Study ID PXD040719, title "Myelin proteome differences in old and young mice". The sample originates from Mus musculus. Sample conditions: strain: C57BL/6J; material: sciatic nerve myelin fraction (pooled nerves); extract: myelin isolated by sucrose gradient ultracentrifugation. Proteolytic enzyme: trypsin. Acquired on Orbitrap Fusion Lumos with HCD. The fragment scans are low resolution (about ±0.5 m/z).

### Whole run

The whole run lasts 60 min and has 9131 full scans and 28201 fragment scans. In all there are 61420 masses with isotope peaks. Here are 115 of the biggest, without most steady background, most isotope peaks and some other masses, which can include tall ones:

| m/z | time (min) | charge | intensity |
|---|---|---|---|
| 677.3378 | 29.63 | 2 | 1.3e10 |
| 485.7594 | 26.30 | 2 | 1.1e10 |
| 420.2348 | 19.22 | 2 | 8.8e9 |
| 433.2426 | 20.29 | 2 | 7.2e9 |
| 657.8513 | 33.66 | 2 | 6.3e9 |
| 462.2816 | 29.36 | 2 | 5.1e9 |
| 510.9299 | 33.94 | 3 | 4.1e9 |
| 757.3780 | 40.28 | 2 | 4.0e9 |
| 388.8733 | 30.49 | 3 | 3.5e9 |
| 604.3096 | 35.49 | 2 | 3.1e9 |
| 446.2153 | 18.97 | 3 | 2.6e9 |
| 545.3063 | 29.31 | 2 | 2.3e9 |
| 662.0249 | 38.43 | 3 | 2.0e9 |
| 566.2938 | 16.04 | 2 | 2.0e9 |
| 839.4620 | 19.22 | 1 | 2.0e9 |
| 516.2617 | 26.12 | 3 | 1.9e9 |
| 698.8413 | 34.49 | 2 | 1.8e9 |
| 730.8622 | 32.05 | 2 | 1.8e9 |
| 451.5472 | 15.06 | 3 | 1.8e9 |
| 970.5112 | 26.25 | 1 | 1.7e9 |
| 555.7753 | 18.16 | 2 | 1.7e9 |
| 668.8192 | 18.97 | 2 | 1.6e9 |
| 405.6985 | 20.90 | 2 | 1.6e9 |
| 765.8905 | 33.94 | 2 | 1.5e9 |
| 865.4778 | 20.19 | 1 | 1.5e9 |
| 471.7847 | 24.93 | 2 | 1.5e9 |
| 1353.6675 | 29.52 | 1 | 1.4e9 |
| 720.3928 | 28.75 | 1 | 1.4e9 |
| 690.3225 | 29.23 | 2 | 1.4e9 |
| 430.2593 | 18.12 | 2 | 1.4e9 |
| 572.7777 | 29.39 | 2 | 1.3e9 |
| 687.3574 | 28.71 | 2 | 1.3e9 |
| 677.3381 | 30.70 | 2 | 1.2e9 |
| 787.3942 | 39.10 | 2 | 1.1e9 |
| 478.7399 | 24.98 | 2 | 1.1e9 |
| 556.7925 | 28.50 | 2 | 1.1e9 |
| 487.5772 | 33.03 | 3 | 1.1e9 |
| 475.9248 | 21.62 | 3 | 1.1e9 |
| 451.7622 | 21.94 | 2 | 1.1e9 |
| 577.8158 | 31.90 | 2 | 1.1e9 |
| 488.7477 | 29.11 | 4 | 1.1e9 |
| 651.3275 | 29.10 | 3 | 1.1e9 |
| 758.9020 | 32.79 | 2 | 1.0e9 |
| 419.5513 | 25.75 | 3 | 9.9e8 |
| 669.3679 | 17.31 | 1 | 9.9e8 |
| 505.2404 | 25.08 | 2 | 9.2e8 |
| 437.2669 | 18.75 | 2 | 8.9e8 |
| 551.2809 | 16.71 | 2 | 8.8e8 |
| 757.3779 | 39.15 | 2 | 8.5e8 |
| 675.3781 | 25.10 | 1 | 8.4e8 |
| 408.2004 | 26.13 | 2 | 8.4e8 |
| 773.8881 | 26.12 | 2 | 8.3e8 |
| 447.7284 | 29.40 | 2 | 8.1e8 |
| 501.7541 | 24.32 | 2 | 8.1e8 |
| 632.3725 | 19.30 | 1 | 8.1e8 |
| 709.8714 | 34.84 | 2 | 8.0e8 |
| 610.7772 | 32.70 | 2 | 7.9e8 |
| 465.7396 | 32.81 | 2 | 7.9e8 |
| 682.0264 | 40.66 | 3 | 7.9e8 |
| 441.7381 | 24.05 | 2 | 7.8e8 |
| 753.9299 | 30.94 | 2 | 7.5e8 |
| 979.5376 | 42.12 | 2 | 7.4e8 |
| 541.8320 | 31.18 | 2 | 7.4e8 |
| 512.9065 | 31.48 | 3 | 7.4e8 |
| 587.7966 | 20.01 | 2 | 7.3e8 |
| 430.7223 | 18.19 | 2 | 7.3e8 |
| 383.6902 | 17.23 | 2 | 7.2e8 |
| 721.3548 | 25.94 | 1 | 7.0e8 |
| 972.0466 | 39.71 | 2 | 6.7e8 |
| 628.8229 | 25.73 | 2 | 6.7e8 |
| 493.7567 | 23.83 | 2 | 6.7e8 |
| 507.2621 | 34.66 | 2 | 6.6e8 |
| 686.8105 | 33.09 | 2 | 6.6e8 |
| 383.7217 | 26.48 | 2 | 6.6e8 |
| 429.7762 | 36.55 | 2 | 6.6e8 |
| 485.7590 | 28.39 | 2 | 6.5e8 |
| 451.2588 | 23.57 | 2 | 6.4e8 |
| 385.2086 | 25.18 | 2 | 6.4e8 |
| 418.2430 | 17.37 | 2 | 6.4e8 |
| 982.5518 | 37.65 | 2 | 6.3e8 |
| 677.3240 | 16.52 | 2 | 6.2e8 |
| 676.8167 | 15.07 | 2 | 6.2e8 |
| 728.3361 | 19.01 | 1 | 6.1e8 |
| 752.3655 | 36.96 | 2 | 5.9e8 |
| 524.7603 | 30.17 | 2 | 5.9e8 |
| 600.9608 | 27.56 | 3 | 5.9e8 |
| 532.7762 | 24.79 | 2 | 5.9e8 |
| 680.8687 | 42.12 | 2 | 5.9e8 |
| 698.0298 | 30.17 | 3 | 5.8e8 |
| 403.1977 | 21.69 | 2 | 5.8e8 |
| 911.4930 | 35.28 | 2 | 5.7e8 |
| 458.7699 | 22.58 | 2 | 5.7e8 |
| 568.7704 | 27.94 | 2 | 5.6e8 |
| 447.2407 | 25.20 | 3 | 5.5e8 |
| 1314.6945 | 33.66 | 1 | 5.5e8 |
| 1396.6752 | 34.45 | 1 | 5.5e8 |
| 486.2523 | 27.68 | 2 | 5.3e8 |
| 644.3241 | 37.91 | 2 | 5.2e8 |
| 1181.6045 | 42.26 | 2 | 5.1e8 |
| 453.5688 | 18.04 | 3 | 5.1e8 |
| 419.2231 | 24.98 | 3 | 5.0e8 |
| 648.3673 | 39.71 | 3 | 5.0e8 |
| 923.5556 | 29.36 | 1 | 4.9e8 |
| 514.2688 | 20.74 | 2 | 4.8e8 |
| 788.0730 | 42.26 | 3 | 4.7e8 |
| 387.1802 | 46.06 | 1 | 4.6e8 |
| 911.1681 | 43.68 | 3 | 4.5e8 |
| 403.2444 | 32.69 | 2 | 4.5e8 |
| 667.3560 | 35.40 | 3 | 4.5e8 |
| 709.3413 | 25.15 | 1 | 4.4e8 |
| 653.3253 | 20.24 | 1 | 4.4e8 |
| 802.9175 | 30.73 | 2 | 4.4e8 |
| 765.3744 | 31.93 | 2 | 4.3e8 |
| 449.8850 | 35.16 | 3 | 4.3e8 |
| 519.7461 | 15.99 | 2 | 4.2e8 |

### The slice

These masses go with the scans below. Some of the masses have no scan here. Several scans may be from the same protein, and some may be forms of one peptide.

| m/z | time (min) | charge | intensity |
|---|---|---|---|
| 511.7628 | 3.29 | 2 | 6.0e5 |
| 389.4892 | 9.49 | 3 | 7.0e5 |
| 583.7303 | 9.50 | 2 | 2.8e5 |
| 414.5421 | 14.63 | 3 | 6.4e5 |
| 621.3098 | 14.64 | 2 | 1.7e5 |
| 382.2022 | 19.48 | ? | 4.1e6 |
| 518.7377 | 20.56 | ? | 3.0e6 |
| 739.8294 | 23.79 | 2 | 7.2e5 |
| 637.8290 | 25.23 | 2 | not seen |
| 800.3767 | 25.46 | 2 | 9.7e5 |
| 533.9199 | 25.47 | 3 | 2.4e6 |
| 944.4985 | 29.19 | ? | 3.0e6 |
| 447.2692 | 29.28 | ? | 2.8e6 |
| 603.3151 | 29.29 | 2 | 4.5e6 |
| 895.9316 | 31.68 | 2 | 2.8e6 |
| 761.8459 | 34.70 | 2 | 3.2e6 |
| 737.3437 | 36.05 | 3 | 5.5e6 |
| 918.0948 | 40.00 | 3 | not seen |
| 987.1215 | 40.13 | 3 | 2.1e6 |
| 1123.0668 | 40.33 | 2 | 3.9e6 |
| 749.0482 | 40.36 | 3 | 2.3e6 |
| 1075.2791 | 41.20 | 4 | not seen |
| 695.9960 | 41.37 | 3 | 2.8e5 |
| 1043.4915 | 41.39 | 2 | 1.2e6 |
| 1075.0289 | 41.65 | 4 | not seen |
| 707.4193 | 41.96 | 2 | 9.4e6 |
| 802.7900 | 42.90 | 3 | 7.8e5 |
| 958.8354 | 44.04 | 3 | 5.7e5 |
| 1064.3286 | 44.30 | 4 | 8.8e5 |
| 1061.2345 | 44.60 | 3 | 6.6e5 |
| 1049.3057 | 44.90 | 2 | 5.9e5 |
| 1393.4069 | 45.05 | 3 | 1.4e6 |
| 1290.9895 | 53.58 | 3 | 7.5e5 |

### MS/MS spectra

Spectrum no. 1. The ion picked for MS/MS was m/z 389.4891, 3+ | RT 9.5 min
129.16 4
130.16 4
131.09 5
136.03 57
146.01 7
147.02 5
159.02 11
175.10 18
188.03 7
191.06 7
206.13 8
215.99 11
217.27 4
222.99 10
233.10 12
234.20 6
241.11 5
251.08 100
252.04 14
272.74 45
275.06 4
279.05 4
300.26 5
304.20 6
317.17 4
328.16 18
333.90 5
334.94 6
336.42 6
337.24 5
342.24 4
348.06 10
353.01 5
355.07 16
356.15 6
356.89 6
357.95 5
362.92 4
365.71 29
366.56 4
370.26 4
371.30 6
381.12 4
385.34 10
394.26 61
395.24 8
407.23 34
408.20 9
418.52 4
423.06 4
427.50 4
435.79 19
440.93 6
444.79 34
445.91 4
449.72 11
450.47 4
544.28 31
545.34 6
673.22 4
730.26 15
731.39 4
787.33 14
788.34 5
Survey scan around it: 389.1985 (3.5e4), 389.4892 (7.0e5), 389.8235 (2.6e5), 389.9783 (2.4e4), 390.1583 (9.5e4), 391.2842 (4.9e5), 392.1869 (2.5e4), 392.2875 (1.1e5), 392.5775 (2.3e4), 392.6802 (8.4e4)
What each peak is: immonium Y (136.03); y1 (175.10); a2 (251.08); y4^2 (272.74); b2 (279.05); y2 (304.20); y5-H2O^2 (328.16); y6^2 (365.71); y7-H2O^2 (385.34); y7^2 (394.26); y3 (407.23); y3 isotope (408.20); y8-H2O^2 (435.79); y8^2 (444.79); y4 (544.28); y4 isotope (545.34); y5 (673.22); y6 (730.26); y6 isotope (731.39); y7 (787.33); y7 isotope (788.34)
Putative IDs:
- DYTGGEHCER 0.99
Source protein: Laminin subunit beta-2 (Lamb2, Q61292)

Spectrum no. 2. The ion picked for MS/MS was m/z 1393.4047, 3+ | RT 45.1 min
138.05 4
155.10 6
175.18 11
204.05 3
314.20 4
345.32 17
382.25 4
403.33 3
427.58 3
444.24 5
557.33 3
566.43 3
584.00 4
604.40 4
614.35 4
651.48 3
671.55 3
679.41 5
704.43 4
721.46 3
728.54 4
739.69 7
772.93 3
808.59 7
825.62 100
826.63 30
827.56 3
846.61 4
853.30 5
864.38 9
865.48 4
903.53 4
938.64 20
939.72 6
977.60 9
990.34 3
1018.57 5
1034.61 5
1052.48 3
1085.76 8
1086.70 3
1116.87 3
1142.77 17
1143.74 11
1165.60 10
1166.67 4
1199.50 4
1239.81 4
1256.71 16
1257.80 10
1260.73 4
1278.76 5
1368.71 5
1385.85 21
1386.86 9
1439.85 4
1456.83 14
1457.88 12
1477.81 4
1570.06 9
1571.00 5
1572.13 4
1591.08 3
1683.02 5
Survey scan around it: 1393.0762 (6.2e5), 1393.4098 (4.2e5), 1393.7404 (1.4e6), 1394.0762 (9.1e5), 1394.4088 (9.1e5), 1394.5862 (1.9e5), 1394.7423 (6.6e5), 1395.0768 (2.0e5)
What each peak is: y1 (175.18); b3 (314.20); y3 (345.32); y4 (444.24); y5 (557.33); y6 (671.55); b6 (679.41); y7 (728.54); y8-NH3 (808.59); y8 (825.62); y8 isotope (826.63); b8 (864.38); b8 isotope (865.48); y9 (938.64); y9 isotope (939.72); b9 (977.60); b10 (1034.61); y10 (1085.76); y10 isotope (1086.70); y11 (1142.77); y11 isotope (1143.74); b11 (1165.60); b11 isotope (1166.67); y12 (1256.71); y12 isotope (1257.80); b12-H2O (1260.73); b12 (1278.76); y13-NH3 (1368.71); y13 (1385.85); y13 isotope (1386.86); y14-NH3 (1439.85); y14 (1456.83); y14 isotope (1457.88); b14 (1477.81); y15 (1570.06); y15 isotope (1571.00); y16 (1683.02)
Putative IDs:
- LISMAYGQIGMIQALGGFFSYFVILAENGFLPGNLVGIR as its M+1 isotope 0.90
Source protein: Sodium/potassium-transporting ATPase subunit alpha-3 (Atp1a3, Q6PIC6)

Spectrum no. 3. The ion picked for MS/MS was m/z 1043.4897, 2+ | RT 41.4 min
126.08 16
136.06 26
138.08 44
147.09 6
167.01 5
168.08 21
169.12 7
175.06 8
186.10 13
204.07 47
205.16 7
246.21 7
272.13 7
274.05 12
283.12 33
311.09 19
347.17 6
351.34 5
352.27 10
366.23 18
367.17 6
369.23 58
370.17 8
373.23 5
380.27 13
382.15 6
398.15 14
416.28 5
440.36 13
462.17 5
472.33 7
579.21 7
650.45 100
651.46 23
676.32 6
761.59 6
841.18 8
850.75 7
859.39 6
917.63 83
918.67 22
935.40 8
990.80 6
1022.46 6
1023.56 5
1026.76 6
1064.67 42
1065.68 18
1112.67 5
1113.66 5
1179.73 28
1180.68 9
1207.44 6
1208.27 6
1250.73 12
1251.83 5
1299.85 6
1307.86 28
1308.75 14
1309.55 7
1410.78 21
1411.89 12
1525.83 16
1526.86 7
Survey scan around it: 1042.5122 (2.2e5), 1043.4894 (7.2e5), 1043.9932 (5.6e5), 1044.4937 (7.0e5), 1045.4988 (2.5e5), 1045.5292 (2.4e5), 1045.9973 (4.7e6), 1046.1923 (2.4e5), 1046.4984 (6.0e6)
What each peak is: y1 (175.06); y2 (272.13); a2 (283.12); b2 (311.09); y3-H2O (351.34); y3-NH3 (352.27); y3 (369.23); b3-H2O (380.27); b3 (398.15); y4 (440.36); y6 (650.45); y6 isotope (651.46); b5 (676.32); y9 (917.63); y9 isotope (918.67); b9 (1022.46); y10 (1064.67); y10 isotope (1065.68); y11 (1179.73); y11 isotope (1180.68); y12 (1250.73); y12 isotope (1251.83); y13 (1307.86); y13 isotope (1308.75); y14 (1410.78); y14 isotope (1411.89); y15 (1525.83); y15 isotope (1526.86)
Putative IDs:
- YFSYDCGADFPGIPLAPPR 0.99
Source protein: Laminin subunit beta-2 (Lamb2, Q61292)

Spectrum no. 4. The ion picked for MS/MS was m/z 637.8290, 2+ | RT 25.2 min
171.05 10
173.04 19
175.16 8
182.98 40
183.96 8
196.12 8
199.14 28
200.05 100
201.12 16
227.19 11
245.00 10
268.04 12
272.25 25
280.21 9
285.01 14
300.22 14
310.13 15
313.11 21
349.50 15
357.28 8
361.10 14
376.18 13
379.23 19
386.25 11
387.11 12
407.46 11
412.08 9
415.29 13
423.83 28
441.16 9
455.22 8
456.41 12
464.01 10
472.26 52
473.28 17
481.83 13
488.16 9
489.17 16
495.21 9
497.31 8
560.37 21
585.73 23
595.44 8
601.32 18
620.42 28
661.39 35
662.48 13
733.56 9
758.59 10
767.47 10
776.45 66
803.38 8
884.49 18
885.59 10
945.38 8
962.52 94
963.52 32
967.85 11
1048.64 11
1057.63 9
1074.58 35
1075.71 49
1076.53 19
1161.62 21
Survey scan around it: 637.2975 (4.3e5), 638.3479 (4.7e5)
What each peak is: y1 (175.16); b2 (201.12); y4-NH3 (455.22); y4 (472.26); y4 isotope (473.28); b8 (803.38); y8 (884.49); y8 isotope (885.59); y10 (1074.58); y11 (1161.62)
Putative IDs:
- ISCSGNQLPTVR 0.99
Source protein: Collagen alpha-3(VI) chain (Col6a3, E9PWQ3)

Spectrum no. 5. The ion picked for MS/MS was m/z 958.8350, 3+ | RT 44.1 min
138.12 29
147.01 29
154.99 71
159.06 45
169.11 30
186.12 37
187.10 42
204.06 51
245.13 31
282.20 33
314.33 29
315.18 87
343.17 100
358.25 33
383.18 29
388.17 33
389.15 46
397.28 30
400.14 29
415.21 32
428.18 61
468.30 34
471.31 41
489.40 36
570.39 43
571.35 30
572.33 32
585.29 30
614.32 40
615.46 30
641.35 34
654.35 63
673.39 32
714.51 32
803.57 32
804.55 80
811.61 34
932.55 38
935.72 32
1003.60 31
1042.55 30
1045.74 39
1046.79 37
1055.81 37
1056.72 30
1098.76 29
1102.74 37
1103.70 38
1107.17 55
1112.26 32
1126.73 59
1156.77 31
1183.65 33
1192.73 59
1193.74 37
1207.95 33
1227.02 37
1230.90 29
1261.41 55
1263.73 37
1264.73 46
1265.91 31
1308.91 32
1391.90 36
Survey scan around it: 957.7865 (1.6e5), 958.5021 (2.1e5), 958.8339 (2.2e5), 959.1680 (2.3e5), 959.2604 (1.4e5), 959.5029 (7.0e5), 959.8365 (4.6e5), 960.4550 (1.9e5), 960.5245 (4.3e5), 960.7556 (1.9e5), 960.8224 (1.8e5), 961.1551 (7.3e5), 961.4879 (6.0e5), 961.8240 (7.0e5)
What each peak is: y1 (147.01); a2 (159.06); b2 (187.10); b3 (315.18); y3 (343.17); a4 (400.14); b4 (428.18); y5 (570.39); b6 (654.35); y6 (673.39); y7 (804.55); y8 (932.55); y9 (1045.74); y10 (1192.73); y10 isotope (1193.74); y11 (1263.73); y12 (1391.90)
Putative IDs:
- GEQILLSDNAASLAVQAFLQMCNLPVK as its M+1 isotope 0.95
Source protein: Metaxin-2 (Mtx2, O88441)

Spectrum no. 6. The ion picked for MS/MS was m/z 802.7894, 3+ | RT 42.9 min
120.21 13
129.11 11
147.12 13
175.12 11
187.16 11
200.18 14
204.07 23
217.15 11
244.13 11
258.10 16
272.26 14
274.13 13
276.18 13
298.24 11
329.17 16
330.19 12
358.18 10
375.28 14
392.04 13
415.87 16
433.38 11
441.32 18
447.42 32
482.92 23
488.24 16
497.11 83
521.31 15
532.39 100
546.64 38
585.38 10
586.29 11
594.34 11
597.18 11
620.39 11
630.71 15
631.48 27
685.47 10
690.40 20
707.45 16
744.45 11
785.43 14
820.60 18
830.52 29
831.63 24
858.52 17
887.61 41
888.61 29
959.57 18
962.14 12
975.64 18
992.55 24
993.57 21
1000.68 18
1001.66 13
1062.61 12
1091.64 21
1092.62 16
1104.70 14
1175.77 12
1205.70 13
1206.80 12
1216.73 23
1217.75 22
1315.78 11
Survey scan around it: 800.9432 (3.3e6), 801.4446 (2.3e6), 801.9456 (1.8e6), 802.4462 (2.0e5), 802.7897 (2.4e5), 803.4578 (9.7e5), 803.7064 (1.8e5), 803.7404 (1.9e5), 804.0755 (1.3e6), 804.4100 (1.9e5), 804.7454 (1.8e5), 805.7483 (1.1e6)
What each peak is: immonium F (120.21); y1-H2O (129.11); y1 (147.12); y3-H2O (375.28); y7^2 (415.87); b9^2 (497.11); y4 (521.31); b10^2 (546.64); b5 (594.34); y5 (620.39); y7 (830.52); y8 (887.61); y8 isotope (888.61); y18^2 (975.64); b9 (992.55); y9 (1000.68); y9 isotope (1001.66); b10 (1091.64); b10 isotope (1092.62); y11 (1216.73); y11 isotope (1217.75); y12 (1315.78)
Putative IDs:
- VPFIHVGNQVVSELGPIVQFVK 0.99
Source protein: Metaxin-2 (Mtx2, O88441)

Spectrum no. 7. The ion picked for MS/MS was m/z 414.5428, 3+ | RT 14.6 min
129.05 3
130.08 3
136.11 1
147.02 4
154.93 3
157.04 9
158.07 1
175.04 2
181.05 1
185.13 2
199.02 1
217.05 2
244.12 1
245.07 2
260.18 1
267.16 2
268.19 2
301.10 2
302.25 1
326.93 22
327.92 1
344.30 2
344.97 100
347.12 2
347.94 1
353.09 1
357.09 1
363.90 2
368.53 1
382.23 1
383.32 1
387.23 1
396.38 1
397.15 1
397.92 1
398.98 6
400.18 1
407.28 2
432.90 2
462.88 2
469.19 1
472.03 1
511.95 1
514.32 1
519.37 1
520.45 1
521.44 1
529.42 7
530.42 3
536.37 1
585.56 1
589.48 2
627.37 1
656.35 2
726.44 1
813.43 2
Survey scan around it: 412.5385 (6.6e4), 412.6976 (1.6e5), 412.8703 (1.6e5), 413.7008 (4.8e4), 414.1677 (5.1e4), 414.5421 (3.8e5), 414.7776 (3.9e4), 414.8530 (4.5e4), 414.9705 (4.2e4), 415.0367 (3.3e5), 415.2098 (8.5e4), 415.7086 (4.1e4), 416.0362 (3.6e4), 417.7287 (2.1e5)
What each peak is: y1-H2O (129.05); y1 (147.02); a2 (157.04); b6^2 (326.93); y7^2 (407.28); y9^2 (529.42); y5 (589.48)
Putative IDs:
- ALDESHNQSLK 0.99
Source protein: Serine/threonine-protein kinase 10 (Stk10, O55098)

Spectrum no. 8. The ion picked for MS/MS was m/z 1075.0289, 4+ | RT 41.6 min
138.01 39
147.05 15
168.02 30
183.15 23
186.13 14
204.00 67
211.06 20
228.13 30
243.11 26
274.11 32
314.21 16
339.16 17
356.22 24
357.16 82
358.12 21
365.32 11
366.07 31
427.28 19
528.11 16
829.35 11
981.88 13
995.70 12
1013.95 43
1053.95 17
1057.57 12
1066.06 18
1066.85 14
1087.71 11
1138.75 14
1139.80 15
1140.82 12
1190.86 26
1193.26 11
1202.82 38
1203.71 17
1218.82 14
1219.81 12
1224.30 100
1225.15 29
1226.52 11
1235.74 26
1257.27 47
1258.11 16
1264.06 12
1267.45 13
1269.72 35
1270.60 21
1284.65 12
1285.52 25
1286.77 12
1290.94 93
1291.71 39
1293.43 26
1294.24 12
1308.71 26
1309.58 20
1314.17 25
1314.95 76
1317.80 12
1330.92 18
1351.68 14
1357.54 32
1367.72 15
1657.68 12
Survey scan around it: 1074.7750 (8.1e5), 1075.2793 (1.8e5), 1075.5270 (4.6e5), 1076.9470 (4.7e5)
What each peak is: y1 (147.05); b2-NH3 (211.06); b2 (228.13); y2-NH3 (243.11); b3-NH3 or y3-H2O (339.16); b3 (356.22); y3 (357.16); y3 isotope (358.12); b4 (427.28); b5 (528.11); y7 (829.35); b29^3 (1053.95); y19^2 (1066.06); y10 (1138.75); y32^3 (1190.86); y33^3 (1224.30); y34^3 (1257.27); b24^2 (1264.06); y11 (1285.52); y35^3 (1290.94); y36^3 (1314.95); y37^3 (1357.54)
Putative IDs:
- LNQATVTSNRPGLFYGQCSEICGSNHSFM(ox)PIVLEMVPLK 0.75
- LNQATVTSNRPGLFYGQCSEICGSNHSFMPIVLEM(ox)VPLK 0.10
Same sequence; the site is what is uncertain.
Source protein: Cytochrome c oxidase subunit 2 (Mtco2, P00405)

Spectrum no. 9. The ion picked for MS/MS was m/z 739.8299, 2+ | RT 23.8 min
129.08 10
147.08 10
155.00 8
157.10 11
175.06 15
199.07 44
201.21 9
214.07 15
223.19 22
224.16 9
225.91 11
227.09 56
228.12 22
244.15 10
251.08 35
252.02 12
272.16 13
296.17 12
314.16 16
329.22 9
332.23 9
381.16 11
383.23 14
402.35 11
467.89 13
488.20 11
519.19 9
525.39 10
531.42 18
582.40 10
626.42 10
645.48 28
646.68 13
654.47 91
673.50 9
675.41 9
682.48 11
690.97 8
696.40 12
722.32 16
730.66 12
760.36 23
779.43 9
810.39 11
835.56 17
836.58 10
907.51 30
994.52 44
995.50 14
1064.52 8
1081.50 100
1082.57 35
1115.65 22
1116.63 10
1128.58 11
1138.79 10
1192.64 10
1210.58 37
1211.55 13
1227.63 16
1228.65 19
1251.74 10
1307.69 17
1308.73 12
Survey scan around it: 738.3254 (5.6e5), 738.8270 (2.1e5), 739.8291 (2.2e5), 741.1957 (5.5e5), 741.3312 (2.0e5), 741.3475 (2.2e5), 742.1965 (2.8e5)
What each peak is: b2-NH3 (155.00); y1-H2O (157.10); y1 (175.06); b3-H2O (251.08); b4-NH3 (381.16); y3 (402.35); y4 (531.42); y11^2 (654.47); y6 (760.36); y7 (907.51); y8 (994.52); y8 isotope (995.50); y9-NH3 (1064.52); y9 (1081.50); y9 isotope (1082.57); y10 (1210.58); y10 isotope (1211.55); y11 (1307.69); y11 isotope (1308.73)
Putative IDs:
- GNPESSFNDENLR 0.99
Source protein: Cytochrome P450 2D11 (Cyp2d11, P24457)

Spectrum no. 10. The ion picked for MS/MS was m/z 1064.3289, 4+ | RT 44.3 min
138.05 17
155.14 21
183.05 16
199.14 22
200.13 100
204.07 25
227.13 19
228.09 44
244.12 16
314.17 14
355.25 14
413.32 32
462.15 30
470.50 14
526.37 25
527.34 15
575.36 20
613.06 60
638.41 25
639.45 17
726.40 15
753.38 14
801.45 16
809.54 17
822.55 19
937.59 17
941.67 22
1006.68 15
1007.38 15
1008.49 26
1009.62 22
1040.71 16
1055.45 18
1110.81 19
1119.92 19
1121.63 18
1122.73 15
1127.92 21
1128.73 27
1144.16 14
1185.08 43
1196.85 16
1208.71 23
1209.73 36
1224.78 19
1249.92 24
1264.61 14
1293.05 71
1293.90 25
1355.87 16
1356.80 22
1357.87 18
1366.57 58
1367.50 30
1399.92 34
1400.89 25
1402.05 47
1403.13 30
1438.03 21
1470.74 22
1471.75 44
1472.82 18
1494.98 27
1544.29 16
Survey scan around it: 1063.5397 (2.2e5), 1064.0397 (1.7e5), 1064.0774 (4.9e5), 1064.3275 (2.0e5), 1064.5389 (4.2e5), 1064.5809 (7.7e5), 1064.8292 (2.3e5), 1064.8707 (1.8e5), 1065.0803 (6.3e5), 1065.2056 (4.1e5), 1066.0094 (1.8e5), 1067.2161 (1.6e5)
What each peak is: a2 (200.13); b2 (228.09); y2-NH3 (244.12); y4 (462.15); y5 (575.36); b7 (753.38); y7 (801.45); b8-H2O (822.55); y18^2 (1006.68); b21^2 (1121.63); y20^2 (1127.92); y21^2 (1185.08); y23^2 (1293.05); y24^2 (1366.57); y12 (1399.92); y12 isotope (1400.89); y25^2 (1402.05); y28^2 (1544.29)
Putative IDs:
- NLPSEVISLTLVNAAFSEIQDGAFSHLPLLQFLLLNSNK as its M+1 isotope 0.70
- NLPSEVISLTLVNAAFSEIQ(deam)DGAFSHLPLLQFLLLNSNK 0.10
- NLPSEVISLTLVNAAFSEIQDGAFSHLPLLQ(deam)FLLLNSNK 0.10
Either deamidation, or the instrument picked a heavier isotope.
Source protein: Leucine-rich repeat LGI family member 3 (Lgi3, Q8K406)

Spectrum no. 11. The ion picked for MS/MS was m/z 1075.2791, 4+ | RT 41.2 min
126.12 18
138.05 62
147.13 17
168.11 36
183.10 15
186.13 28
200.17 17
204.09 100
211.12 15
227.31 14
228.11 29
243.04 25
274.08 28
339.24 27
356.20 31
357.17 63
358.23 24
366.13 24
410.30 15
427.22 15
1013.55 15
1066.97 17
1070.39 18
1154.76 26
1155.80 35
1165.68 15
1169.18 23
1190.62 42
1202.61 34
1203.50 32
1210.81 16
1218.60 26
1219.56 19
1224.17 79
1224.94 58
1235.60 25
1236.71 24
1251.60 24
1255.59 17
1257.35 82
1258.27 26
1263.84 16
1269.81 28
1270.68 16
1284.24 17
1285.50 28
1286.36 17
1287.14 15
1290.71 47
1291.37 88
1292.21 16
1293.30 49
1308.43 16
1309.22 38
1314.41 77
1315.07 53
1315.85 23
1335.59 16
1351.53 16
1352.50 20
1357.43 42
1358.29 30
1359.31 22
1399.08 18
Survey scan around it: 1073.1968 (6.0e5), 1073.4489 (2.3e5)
What each peak is: y1 (147.13); a2 (200.17); b2-NH3 (211.12); b2 (228.11); y3-H2O or b3-NH3 (339.24); b3 (356.20); y3 (357.17); b4-NH3 (410.30); b4 (427.22); y32^3 (1190.62); b12 (1255.59); y34^3 (1257.35); y11 (1269.81); y11 isotope (1270.68); y35^3 (1291.37); b36^3 (1314.41); y36^3 (1315.07); y37^3 (1357.43)
Putative IDs:
- LNQATVTSNRP(ox)GLFYGQCSEICGSNHSFMPIVLEMVPLK as its M+1 isotope 0.60
- LNQATVTSNRPGLFYGQCSEICGSNHSFMPIVLEM(ox)VPLK as its M+1 isotope 0.20
- LNQATVTSNRPGLFYGQCSEICGSNHSFMP(ox)IVLEMVPLK as its M+1 isotope 0.05
Same sequence; the site is what is uncertain.
Source protein: Cytochrome c oxidase subunit 2 (Mtco2, P00405)

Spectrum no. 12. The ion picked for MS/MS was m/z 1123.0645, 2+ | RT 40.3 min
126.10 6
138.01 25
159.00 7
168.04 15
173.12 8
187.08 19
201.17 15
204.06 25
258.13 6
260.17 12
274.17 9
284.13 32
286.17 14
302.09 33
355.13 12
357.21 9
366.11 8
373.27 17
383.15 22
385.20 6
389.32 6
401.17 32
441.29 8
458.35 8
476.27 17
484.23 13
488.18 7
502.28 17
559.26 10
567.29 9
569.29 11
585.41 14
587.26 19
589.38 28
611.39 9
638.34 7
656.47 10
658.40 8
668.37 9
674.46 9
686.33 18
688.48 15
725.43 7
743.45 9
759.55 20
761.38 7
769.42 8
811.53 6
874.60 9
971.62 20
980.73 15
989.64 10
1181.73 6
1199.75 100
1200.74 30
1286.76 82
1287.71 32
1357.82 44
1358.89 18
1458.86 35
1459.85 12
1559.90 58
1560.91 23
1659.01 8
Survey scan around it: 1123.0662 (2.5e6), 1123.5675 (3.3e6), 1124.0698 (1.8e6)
What each peak is: a2 (159.00); b2 (187.08); a3 (258.13); y2 (260.17); b3 (286.17); b4 (383.15); y3 (389.32); y4 (476.27); a6 (559.26); b6-H2O (569.29); b6 (587.26); y5 (589.38); a7 (658.40); b7-H2O (668.37); b7 (686.33); y6 (688.48); y7 (759.55); b8-H2O (769.42); y8 (874.60); y9-H2O or y19-H2O^2 (971.62); y19^2 (980.73); y9 (989.64); y11-H2O (1181.73); y11 (1199.75); y11 isotope (1200.74); y12 (1286.76); y12 isotope (1287.71); y13 (1357.82); y13 isotope (1358.89); y14 (1458.86); y14 isotope (1459.85); y15 (1559.90); y15 isotope (1560.91); y16 (1659.01)
Putative IDs:
- GEVPCTVTTASPLDDAVLSELK 0.99
Source protein: ATP synthase peripheral stalk subunit OSCP, mitochondrial (Atp5po, Q9DB20)

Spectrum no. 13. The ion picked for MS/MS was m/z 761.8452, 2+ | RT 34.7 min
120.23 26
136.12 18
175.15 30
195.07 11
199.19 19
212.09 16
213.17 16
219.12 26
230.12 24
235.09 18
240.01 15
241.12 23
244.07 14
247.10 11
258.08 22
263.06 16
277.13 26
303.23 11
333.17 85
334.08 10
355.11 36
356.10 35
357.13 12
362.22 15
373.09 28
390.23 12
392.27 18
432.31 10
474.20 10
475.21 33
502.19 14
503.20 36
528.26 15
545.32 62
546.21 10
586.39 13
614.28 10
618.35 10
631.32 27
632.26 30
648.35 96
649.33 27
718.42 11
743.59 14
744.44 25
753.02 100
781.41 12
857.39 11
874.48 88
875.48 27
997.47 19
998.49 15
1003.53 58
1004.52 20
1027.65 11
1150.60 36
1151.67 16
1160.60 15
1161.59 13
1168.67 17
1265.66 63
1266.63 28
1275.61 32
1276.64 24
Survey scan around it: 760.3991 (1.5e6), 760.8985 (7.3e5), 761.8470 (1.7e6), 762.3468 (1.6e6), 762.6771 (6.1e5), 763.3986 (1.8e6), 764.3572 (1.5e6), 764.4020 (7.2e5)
What each peak is: immonium F (120.23); y1 (175.15); a2 (230.12); b2-NH3 (241.12); b2 (258.08); y3 (333.17); b3-H2O (355.11); b3 (373.09); b4-H2O (502.19); b4-NH3 (503.20); y5-NH3 (528.26); y5 (545.32); y5 isotope (546.21); b5-H2O or y6-NH3 (631.32); b5-NH3 (632.26); y6 (648.35); b5 (649.33); b6-H2O or y7-NH3 (744.44); precursor-H2O^2 (753.02); b7-H2O or y8-NH3 (857.39); y8 (874.48); y9 (1003.53); y9 isotope (1004.52); y10 (1150.60); y10 isotope (1151.67); y11 (1265.66); y11 isotope (1266.63)
Putative IDs:
- QEDFELLCPDGTR 0.99
Source protein: Serotransferrin (Tf, Q921I1)

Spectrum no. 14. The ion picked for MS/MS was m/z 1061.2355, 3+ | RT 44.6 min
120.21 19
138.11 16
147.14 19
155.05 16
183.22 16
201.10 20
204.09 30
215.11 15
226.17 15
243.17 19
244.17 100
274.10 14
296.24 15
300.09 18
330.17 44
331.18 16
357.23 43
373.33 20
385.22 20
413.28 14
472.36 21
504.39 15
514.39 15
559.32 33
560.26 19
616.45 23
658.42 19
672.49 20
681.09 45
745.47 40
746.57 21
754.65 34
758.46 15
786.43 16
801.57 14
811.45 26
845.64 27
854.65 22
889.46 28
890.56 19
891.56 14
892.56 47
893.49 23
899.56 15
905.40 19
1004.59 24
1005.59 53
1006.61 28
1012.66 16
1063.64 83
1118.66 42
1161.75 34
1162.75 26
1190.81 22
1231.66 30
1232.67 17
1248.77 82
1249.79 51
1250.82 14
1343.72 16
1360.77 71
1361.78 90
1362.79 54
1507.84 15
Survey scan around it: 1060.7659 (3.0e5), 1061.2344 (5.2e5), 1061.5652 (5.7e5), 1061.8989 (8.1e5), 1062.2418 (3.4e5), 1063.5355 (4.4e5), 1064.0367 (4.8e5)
What each peak is: immonium F (120.21); y1 (147.14); a2 (215.11); y2-H2O or b2-NH3 (226.17); b2 (243.17); y2 (244.17); b3 (300.09); y3 (357.23); y7^2 (373.33); b4 (413.28); y4 (472.36); b5 (514.39); y5 (559.32); y6 (658.42); b12^2 (681.09); y7 (745.47); y7 isotope (746.57); b13^2 (754.65); b7 (758.46); b15-H2O^2 (845.64); b15^2 (854.65); y8 (892.56); y8 isotope (893.49); b8 (905.40); b9 (1004.59); y9 (1005.59); y9 isotope (1006.61); b10 (1118.66); y11 (1161.75); y11 isotope (1162.75); b11 (1231.66); b11 isotope (1232.67); y12 (1248.77); y12 isotope (1249.79); b12-NH3 or y13-H2O (1343.72); b12 (1360.77); y13 (1361.78); y13 isotope (1362.79); b13 (1507.84)
Putative IDs:
- IEGLTDEFVNLEFLSLISVGLFSVSDLPK 0.99
Source protein: Acidic leucine-rich nuclear phosphoprotein 32 family member B (Anp32b, Q9EST5)

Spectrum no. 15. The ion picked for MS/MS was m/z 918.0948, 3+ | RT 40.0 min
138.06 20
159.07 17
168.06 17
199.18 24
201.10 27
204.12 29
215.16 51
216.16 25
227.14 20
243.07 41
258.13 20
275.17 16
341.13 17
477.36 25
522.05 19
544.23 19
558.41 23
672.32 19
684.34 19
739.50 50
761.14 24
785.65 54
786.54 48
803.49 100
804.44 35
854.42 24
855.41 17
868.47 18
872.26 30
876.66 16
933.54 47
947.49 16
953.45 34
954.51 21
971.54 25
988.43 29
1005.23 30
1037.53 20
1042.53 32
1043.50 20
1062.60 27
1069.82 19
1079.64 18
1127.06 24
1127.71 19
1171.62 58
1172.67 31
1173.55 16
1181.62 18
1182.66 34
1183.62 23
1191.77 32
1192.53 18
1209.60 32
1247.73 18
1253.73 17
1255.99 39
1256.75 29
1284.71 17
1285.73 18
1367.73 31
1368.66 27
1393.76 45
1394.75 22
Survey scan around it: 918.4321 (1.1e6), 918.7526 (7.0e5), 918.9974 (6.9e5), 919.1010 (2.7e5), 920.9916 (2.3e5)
What each peak is: b9^2 (522.05); b4 (544.23); b5 (672.32); y12^2 (684.34); y7 (803.49); y7 isotope (804.44); b7-H2O (854.42); b8-H2O (953.45); b8 (971.54); b9 (1042.53); b9 isotope (1043.50); y9-NH3 (1062.60); y9 (1079.64); b10 (1171.62); b10 isotope (1172.67); y10 (1182.66); y10 isotope (1183.62); y11 (1253.73); b11 (1284.71); y12 (1367.73); y12 isotope (1368.66)
Putative IDs:
- (carb)-AYHEQLSVAEITNACFEPANQM(ox)VK 0.50
- (carb)-AYHEQLSVAEITNACFEP(ox)ANQMVK 0.05
Same sequence; the site is what is uncertain.
Source protein: Tubulin alpha-1A chain (Tuba1a, P68369) (or a close relative), if the peptide is right

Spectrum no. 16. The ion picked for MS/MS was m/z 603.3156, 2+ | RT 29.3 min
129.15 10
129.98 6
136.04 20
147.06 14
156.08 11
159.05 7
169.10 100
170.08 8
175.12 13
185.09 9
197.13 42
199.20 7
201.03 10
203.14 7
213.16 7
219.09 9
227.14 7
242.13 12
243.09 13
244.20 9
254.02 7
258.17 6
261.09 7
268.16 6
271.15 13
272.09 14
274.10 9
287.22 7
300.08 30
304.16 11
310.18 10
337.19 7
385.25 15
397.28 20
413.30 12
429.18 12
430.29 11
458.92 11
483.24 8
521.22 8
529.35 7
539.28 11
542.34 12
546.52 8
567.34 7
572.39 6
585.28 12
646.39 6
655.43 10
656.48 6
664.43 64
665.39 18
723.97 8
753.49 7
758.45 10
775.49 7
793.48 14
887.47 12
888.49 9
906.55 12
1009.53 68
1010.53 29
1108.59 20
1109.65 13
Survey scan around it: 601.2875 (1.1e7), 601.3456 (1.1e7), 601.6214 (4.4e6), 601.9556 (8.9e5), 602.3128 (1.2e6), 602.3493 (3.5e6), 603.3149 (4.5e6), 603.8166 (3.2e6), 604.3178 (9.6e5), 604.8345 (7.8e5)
What each peak is: y1-H2O (129.15); immonium Y (136.04); y1 (147.06); a2 (169.10); b2 (197.13); b3 (300.08); y2 (310.18); a4 (385.25); y3 (397.28); b4 (413.30); b5 (542.34); y5 (567.34); y6-H2O (646.39); y6 (664.43); y6 isotope (665.39); y7-H2O (775.49); y7 (793.48); y8 (906.55); y9 (1009.53); y9 isotope (1010.53); y10 (1108.59); y10 isotope (1109.65)
Putative IDs:
- PVCLEPGISYK 0.99
Source protein: Laminin subunit beta-2 (Lamb2, Q61292)

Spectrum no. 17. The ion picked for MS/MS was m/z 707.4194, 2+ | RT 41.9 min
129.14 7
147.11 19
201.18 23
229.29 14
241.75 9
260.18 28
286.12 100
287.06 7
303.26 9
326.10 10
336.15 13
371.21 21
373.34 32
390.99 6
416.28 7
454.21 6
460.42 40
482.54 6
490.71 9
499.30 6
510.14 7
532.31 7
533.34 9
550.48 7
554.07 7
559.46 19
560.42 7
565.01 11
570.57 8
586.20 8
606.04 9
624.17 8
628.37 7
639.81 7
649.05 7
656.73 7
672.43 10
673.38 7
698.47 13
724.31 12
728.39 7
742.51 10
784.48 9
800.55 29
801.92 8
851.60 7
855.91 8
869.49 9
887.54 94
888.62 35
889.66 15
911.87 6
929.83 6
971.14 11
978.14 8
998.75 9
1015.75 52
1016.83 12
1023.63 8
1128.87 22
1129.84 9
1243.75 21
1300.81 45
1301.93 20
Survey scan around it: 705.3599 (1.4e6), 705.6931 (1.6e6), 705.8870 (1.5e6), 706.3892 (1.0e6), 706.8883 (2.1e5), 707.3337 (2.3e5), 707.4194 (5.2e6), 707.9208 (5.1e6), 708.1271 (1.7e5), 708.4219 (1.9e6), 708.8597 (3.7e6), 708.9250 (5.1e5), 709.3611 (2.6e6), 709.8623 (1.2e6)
What each peak is: y1-H2O (129.14); y1 (147.11); y2 (260.18); b3 (286.12); a4 (371.21); y3 (373.34); y4 (460.42); a5 (499.30); b5-NH3 (510.14); y5 (559.46); y5 isotope (560.42); y10^2 (565.01); y6 (672.43); precursor-H2O^2 (698.47); b7-H2O (724.31); b7 (742.51); y7 (800.55); y8-H2O (869.49); y8 (887.54); y8 isotope (888.62); y9 (1015.75); y9 isotope (1016.83); b10-H2O (1023.63); y10 (1128.87); y10 isotope (1129.84); y11 (1243.75); y12 (1300.81); y12 isotope (1301.93)
Putative IDs:
- IGDLQSQIVSLLK 0.99
Source protein: Collagen alpha-3(VI) chain (Col6a3, E9PWQ3)

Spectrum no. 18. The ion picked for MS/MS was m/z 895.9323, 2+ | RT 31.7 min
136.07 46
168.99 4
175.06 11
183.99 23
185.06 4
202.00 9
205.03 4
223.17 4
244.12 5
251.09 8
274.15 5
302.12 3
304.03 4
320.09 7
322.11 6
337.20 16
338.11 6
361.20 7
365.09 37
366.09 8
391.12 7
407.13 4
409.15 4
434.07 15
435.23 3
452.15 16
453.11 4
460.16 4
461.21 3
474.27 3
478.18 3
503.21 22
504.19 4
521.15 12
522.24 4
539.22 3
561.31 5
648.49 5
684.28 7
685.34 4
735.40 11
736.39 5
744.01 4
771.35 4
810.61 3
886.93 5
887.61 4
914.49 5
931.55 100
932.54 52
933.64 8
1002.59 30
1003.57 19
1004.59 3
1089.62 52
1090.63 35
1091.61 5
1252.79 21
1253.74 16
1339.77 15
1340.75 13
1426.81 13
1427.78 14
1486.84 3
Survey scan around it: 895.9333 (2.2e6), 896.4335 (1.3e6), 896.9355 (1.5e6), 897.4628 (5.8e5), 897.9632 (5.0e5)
What each peak is: immonium Y (136.07); y1 (175.06); b2-H2O (183.99); b2 (202.00); y2 (274.15); a3 (337.20); y3 (361.20); b3 (365.09); b3 isotope (366.09); b4-H2O (434.07); b4-H2O isotope (435.23); b4 (452.15); b4 isotope (453.11); y4 (474.27); b5-H2O (521.15); b5-H2O isotope (522.24); b5 (539.22); y5 (561.31); y6 (648.49); b6-H2O (684.28); b6-H2O isotope (685.34); y7 (735.40); y7 isotope (736.39); b7-H2O (771.35); precursor-H2O^2 (886.93); y9-NH3 (914.49); y9 (931.55); y9 isotope (932.54); y10 (1002.59); y10 isotope (1003.57); y11 (1089.62); y11 isotope (1090.63); y12 (1252.79); y12 isotope (1253.74); y13 (1339.77); y13 isotope (1340.75); y14 (1426.81); y14 isotope (1427.78)
Putative IDs:
- (carb)-SAYSSYSAPVSSSLSVR 0.90
Source protein: Neurofilament light polypeptide (Nefl, P08551)

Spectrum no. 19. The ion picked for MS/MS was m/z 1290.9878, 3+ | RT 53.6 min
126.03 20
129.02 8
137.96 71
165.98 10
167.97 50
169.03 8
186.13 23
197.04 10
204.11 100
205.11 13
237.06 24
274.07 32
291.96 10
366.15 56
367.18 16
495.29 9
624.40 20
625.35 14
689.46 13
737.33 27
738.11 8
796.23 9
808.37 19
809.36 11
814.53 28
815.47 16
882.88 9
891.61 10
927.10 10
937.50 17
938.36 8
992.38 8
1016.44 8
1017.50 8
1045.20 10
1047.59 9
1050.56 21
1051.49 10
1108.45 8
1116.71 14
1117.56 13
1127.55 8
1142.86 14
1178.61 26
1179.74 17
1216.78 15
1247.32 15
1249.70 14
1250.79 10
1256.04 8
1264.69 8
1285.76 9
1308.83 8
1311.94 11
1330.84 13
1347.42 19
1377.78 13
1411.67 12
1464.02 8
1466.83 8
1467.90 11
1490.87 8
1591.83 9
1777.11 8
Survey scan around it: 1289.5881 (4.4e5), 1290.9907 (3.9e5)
What each peak is: y1-H2O (129.02); b2 (237.06); b3 (366.15); b3 isotope (367.18); b4 (495.29); b5 (624.40); b12^2 (689.46); b6 (737.33); y15^2 (796.23); b7 (808.37); b7 isotope (809.36); y8 (814.53); y8 isotope (815.47); b15^2 (891.61); b16^2 (927.10); b8 (937.50); b8 isotope (938.36); y20^2 (1045.20); b18^2 (1047.59); b9 (1050.56); b9 isotope (1051.49); y11 (1116.71); b10 (1178.61); b10 isotope (1179.74); y23^2 (1247.32); b11 (1249.70); b11 isotope (1250.79); y13 (1330.84); b12 or b24^2 (1377.78); b13 (1490.87); y17 (1777.11)
Putative IDs:
- VHEEEIAELQAQIQYAQISVEMDVSSKPDLSAALK as its M+1 isotope 0.90
Source protein: Neurofilament light polypeptide (Nefl, P08551)

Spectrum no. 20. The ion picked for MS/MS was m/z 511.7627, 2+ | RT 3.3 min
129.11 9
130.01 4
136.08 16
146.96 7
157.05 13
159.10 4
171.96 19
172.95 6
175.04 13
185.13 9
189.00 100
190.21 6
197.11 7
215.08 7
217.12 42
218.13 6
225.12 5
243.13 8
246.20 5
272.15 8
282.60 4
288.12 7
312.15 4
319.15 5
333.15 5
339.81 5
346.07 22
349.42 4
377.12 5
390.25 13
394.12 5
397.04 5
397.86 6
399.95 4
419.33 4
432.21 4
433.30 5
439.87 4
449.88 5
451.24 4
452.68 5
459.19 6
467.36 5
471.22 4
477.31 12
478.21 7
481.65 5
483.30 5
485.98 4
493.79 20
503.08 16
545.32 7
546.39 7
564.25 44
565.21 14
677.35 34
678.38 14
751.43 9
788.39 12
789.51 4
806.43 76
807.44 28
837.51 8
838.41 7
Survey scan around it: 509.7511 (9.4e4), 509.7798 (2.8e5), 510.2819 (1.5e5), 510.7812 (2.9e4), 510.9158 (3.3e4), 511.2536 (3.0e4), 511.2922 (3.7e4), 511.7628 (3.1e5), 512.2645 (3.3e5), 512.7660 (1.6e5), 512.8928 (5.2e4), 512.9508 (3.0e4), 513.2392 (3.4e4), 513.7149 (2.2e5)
What each peak is: y1-H2O (129.11); a2 (189.00); b2 (217.12); y2 (246.20); y6^2 (282.60); y3 (333.15); b3 (346.07); y4 (390.25); b4 (459.19); y5 (477.31); precursor-H2O^2 (503.08); y6 (564.25); y6 isotope (565.21); y7 (677.35); y7 isotope (678.38); y8-H2O (788.39); y8-H2O isotope (789.51); y8 (806.43); y8 isotope (807.44)
Putative IDs:
- CIELSSGSVK 0.99
Source protein: Sodium/potassium-transporting ATPase subunit alpha-3 (Atp1a3, Q6PIC6)

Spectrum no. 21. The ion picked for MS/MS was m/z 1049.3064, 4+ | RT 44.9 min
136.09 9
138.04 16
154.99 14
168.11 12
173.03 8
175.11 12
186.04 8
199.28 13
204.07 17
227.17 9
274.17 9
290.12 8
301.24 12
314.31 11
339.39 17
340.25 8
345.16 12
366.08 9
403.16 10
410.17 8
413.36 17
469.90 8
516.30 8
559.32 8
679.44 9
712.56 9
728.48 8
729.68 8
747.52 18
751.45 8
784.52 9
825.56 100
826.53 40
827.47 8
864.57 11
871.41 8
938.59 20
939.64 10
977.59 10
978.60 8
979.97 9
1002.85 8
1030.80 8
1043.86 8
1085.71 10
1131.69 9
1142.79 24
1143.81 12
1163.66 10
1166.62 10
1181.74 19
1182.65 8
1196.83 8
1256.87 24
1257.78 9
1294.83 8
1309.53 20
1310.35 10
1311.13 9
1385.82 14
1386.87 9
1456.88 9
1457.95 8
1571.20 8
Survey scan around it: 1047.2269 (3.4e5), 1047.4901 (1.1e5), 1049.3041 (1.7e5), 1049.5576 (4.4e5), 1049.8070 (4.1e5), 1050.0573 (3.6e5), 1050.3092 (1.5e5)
What each peak is: immonium Y (136.09); y3^2 (173.03); y1 (175.11); a2 (199.28); b2 (227.17); b3 (314.31); y3 (345.16); y8^2 (413.36); y9^2 (469.90); b5 (516.30); b6 (679.44); y7 (728.48); y8 (825.56); y8 isotope (826.53); b8 (864.57); y9 (938.59); y9 isotope (939.64); b9 (977.59); b9 isotope (978.60); y10 (1085.71); y11 (1142.79); y11 isotope (1143.81); y21^2 or b11-H2O (1163.66); b11 (1181.74); b11 isotope (1182.65); y12 (1256.87); y12 isotope (1257.78); b12 (1294.83); y13 (1385.82); y13 isotope (1386.87); y14 (1456.88); y14 isotope (1457.95)
Putative IDs:
- LISMAYGQIGM(ox)IQALGGFFSYFVILAENGFLPGNLVGIR as its M+1 isotope 0.98
Source protein: Sodium/potassium-transporting ATPase subunit alpha-3 (Atp1a3, Q6PIC6)

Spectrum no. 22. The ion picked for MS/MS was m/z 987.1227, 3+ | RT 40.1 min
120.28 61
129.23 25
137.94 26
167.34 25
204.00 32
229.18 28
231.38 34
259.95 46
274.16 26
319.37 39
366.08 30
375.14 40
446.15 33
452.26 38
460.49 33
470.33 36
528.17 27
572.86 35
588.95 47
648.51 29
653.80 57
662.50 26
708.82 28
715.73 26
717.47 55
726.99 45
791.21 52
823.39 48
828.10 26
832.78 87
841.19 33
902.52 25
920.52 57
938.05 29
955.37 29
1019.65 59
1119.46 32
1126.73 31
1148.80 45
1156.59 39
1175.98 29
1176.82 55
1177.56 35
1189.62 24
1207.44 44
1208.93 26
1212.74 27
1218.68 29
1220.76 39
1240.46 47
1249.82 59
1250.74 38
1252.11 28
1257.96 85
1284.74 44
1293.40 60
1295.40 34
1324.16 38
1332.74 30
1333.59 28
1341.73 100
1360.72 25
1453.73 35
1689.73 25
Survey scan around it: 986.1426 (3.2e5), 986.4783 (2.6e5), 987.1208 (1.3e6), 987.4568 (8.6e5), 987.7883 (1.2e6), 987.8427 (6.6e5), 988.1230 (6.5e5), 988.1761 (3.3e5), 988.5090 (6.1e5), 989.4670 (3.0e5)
What each peak is: immonium F (120.28); y1-H2O (129.23); y3 (319.37); b3 (375.14); b4 (446.15); y6 (662.50); y8-H2O (902.52); y8 (920.52); y24-H2O^3 (938.05); y9 (1019.65); y10 (1148.80); y20^2 (1175.98); y11 (1249.82); y11 isotope (1250.74); y21^2 (1257.96); y22^2 (1293.40); y23-H2O^2 (1332.74); y23^2 (1341.73); y12-NH3 (1360.72); b12 (1453.73)
Putative IDs:
- (carb)-SFPAYYTSHVQEEQTEVEETIEATK 0.85
Source protein: Neurofilament light polypeptide (Nefl, P08551)

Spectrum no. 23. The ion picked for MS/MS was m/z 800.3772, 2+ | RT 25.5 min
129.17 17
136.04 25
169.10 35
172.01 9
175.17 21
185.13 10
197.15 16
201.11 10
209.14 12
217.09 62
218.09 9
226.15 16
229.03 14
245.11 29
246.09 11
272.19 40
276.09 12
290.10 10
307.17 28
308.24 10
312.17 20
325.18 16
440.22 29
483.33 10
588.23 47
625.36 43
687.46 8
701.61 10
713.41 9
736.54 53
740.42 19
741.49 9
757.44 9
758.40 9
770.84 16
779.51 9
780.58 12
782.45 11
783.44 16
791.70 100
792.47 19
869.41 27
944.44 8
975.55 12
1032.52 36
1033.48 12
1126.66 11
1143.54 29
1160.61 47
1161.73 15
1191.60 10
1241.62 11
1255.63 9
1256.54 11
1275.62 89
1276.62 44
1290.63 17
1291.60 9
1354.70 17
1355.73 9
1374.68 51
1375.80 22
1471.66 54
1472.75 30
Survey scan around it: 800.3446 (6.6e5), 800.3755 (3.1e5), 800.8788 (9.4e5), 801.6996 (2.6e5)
What each peak is: immonium Y (136.04); y1 (175.17); b2-NH3 (209.14); b2 (226.15); b3 (325.18); b4 (440.22); y5 (625.36); b6-H2O (713.41); y12^2 (736.54); y6 (740.42); y6 isotope (741.49); precursor-H2O^2 (791.70); y7 (869.41); b8 (975.55); y8 (1032.52); y8 isotope (1033.48); y9-NH3 (1143.54); y9 (1160.61); y9 isotope (1161.73); b10 (1241.62); y10 (1275.62); y10 isotope (1276.62); b11 (1354.70); b11 isotope (1355.73); y11 (1374.68); y11 isotope (1375.80); y12 (1471.66); y12 isotope (1472.75)
Putative IDs:
- KPVDQYEDCYLAR 0.99
Source protein: Serotransferrin (Tf, Q921I1)

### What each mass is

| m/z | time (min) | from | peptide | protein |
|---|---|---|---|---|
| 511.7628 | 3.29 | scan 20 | CIELSSGSVK | Atp1a3 |
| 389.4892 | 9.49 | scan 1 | DYTGGEHCER | Lamb2 |
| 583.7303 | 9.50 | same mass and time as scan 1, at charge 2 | DYTGGEHCER | Lamb2 |
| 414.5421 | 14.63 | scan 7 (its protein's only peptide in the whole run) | ALDESHNQSLK | Stk10 (rests on one peptide) |
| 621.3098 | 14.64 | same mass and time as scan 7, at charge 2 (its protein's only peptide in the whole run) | ALDESHNQSLK | Stk10 (rests on one peptide) |
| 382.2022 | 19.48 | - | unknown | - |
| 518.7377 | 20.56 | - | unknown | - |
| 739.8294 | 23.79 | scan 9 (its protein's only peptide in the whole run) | GNPESSFNDENLR | Cyp2d11 (rests on one peptide) |
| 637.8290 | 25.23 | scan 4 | ISCSGNQLPTVR | Col6a3 |
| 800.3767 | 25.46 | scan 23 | KPVDQYEDCYLAR | Tf |
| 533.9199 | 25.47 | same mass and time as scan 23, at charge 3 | KPVDQYEDCYLAR | Tf |
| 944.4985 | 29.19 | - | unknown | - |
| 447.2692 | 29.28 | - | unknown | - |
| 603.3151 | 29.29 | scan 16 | PVCLEPGISYK | Lamb2 |
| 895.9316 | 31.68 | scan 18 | (carb)-SAYSSYSAPVSSSLSVR | Nefl |
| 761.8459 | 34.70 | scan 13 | QEDFELLCPDGTR | Tf |
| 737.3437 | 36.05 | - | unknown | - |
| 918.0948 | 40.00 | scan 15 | (carb)-AYHEQLSVAEITNACFEPANQM(ox)VK (only a guess) | Tuba1a (or a close relative), if the peptide is right |
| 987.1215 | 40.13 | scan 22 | (carb)-SFPAYYTSHVQEEQTEVEETIEATK | Nefl |
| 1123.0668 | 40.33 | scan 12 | GEVPCTVTTASPLDDAVLSELK | Atp5po |
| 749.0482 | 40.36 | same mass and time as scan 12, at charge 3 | GEVPCTVTTASPLDDAVLSELK | Atp5po |
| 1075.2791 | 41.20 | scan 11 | LNQATVTSNRP(ox)GLFYGQCSEICGSNHSFMPIVLEMVPLK as its M+1 isotope (site uncertain) | Mtco2 |
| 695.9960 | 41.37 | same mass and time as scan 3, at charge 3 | YFSYDCGADFPGIPLAPPR | Lamb2 |
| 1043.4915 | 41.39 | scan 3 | YFSYDCGADFPGIPLAPPR | Lamb2 |
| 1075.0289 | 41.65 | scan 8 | LNQATVTSNRPGLFYGQCSEICGSNHSFM(ox)PIVLEMVPLK (site uncertain) | Mtco2 |
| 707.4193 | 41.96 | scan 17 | IGDLQSQIVSLLK | Col6a3 |
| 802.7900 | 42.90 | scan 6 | VPFIHVGNQVVSELGPIVQFVK | Mtx2 |
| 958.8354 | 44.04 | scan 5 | GEQILLSDNAASLAVQAFLQMCNLPVK as its M+1 isotope | Mtx2 |
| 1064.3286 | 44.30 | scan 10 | NLPSEVISLTLVNAAFSEIQDGAFSHLPLLQFLLLNSNK as its M+1 isotope (uncertain) | Lgi3 |
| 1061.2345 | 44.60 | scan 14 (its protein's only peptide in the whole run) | IEGLTDEFVNLEFLSLISVGLFSVSDLPK | Anp32b (rests on one peptide) |
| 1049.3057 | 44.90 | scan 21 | LISMAYGQIGM(ox)IQALGGFFSYFVILAENGFLPGNLVGIR as its M+1 isotope | Atp1a3 |
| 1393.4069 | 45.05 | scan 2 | LISMAYGQIGMIQALGGFFSYFVILAENGFLPGNLVGIR as its M+1 isotope | Atp1a3 |
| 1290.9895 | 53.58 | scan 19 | VHEEEIAELQAQIQYAQISVEMDVSSKPDLSAALK as its M+1 isotope | Nefl |

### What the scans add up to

- Scans 1, 3 and 16: 3 peptides of Laminin subunit beta-2 (Lamb2, Q61292). These scans cover residues 180-198, 683-693 and 899-908 of its 1799 residues.
- Scans 2, 20 and 21: 2 peptides of Sodium/potassium-transporting ATPase subunit alpha-3 (Atp1a3, Q6PIC6). These scans cover residues 449-458 and 839-877 of its 1013 residues.
- Scans 4 and 17: 2 peptides of Collagen alpha-3(VI) chain (Col6a3, E9PWQ3). These scans cover residues 1001-1013 and 1872-1883 of its 3284 residues.
- Scans 5 and 6: 2 peptides of Metaxin-2 (Mtx2, O88441). These scans cover residues 30-56 and 72-93 of its 263 residues.
- Scans 13 and 23: 2 peptides of Serotransferrin (Tf, Q921I1). These scans cover residues 252-264 and 576-588 of its 697 residues.
- Scans 18, 19 and 22: 3 peptides of Neurofilament light polypeptide (Nefl, P08551). These scans cover residues 38-54, 226-260 and 439-463 of its 543 residues.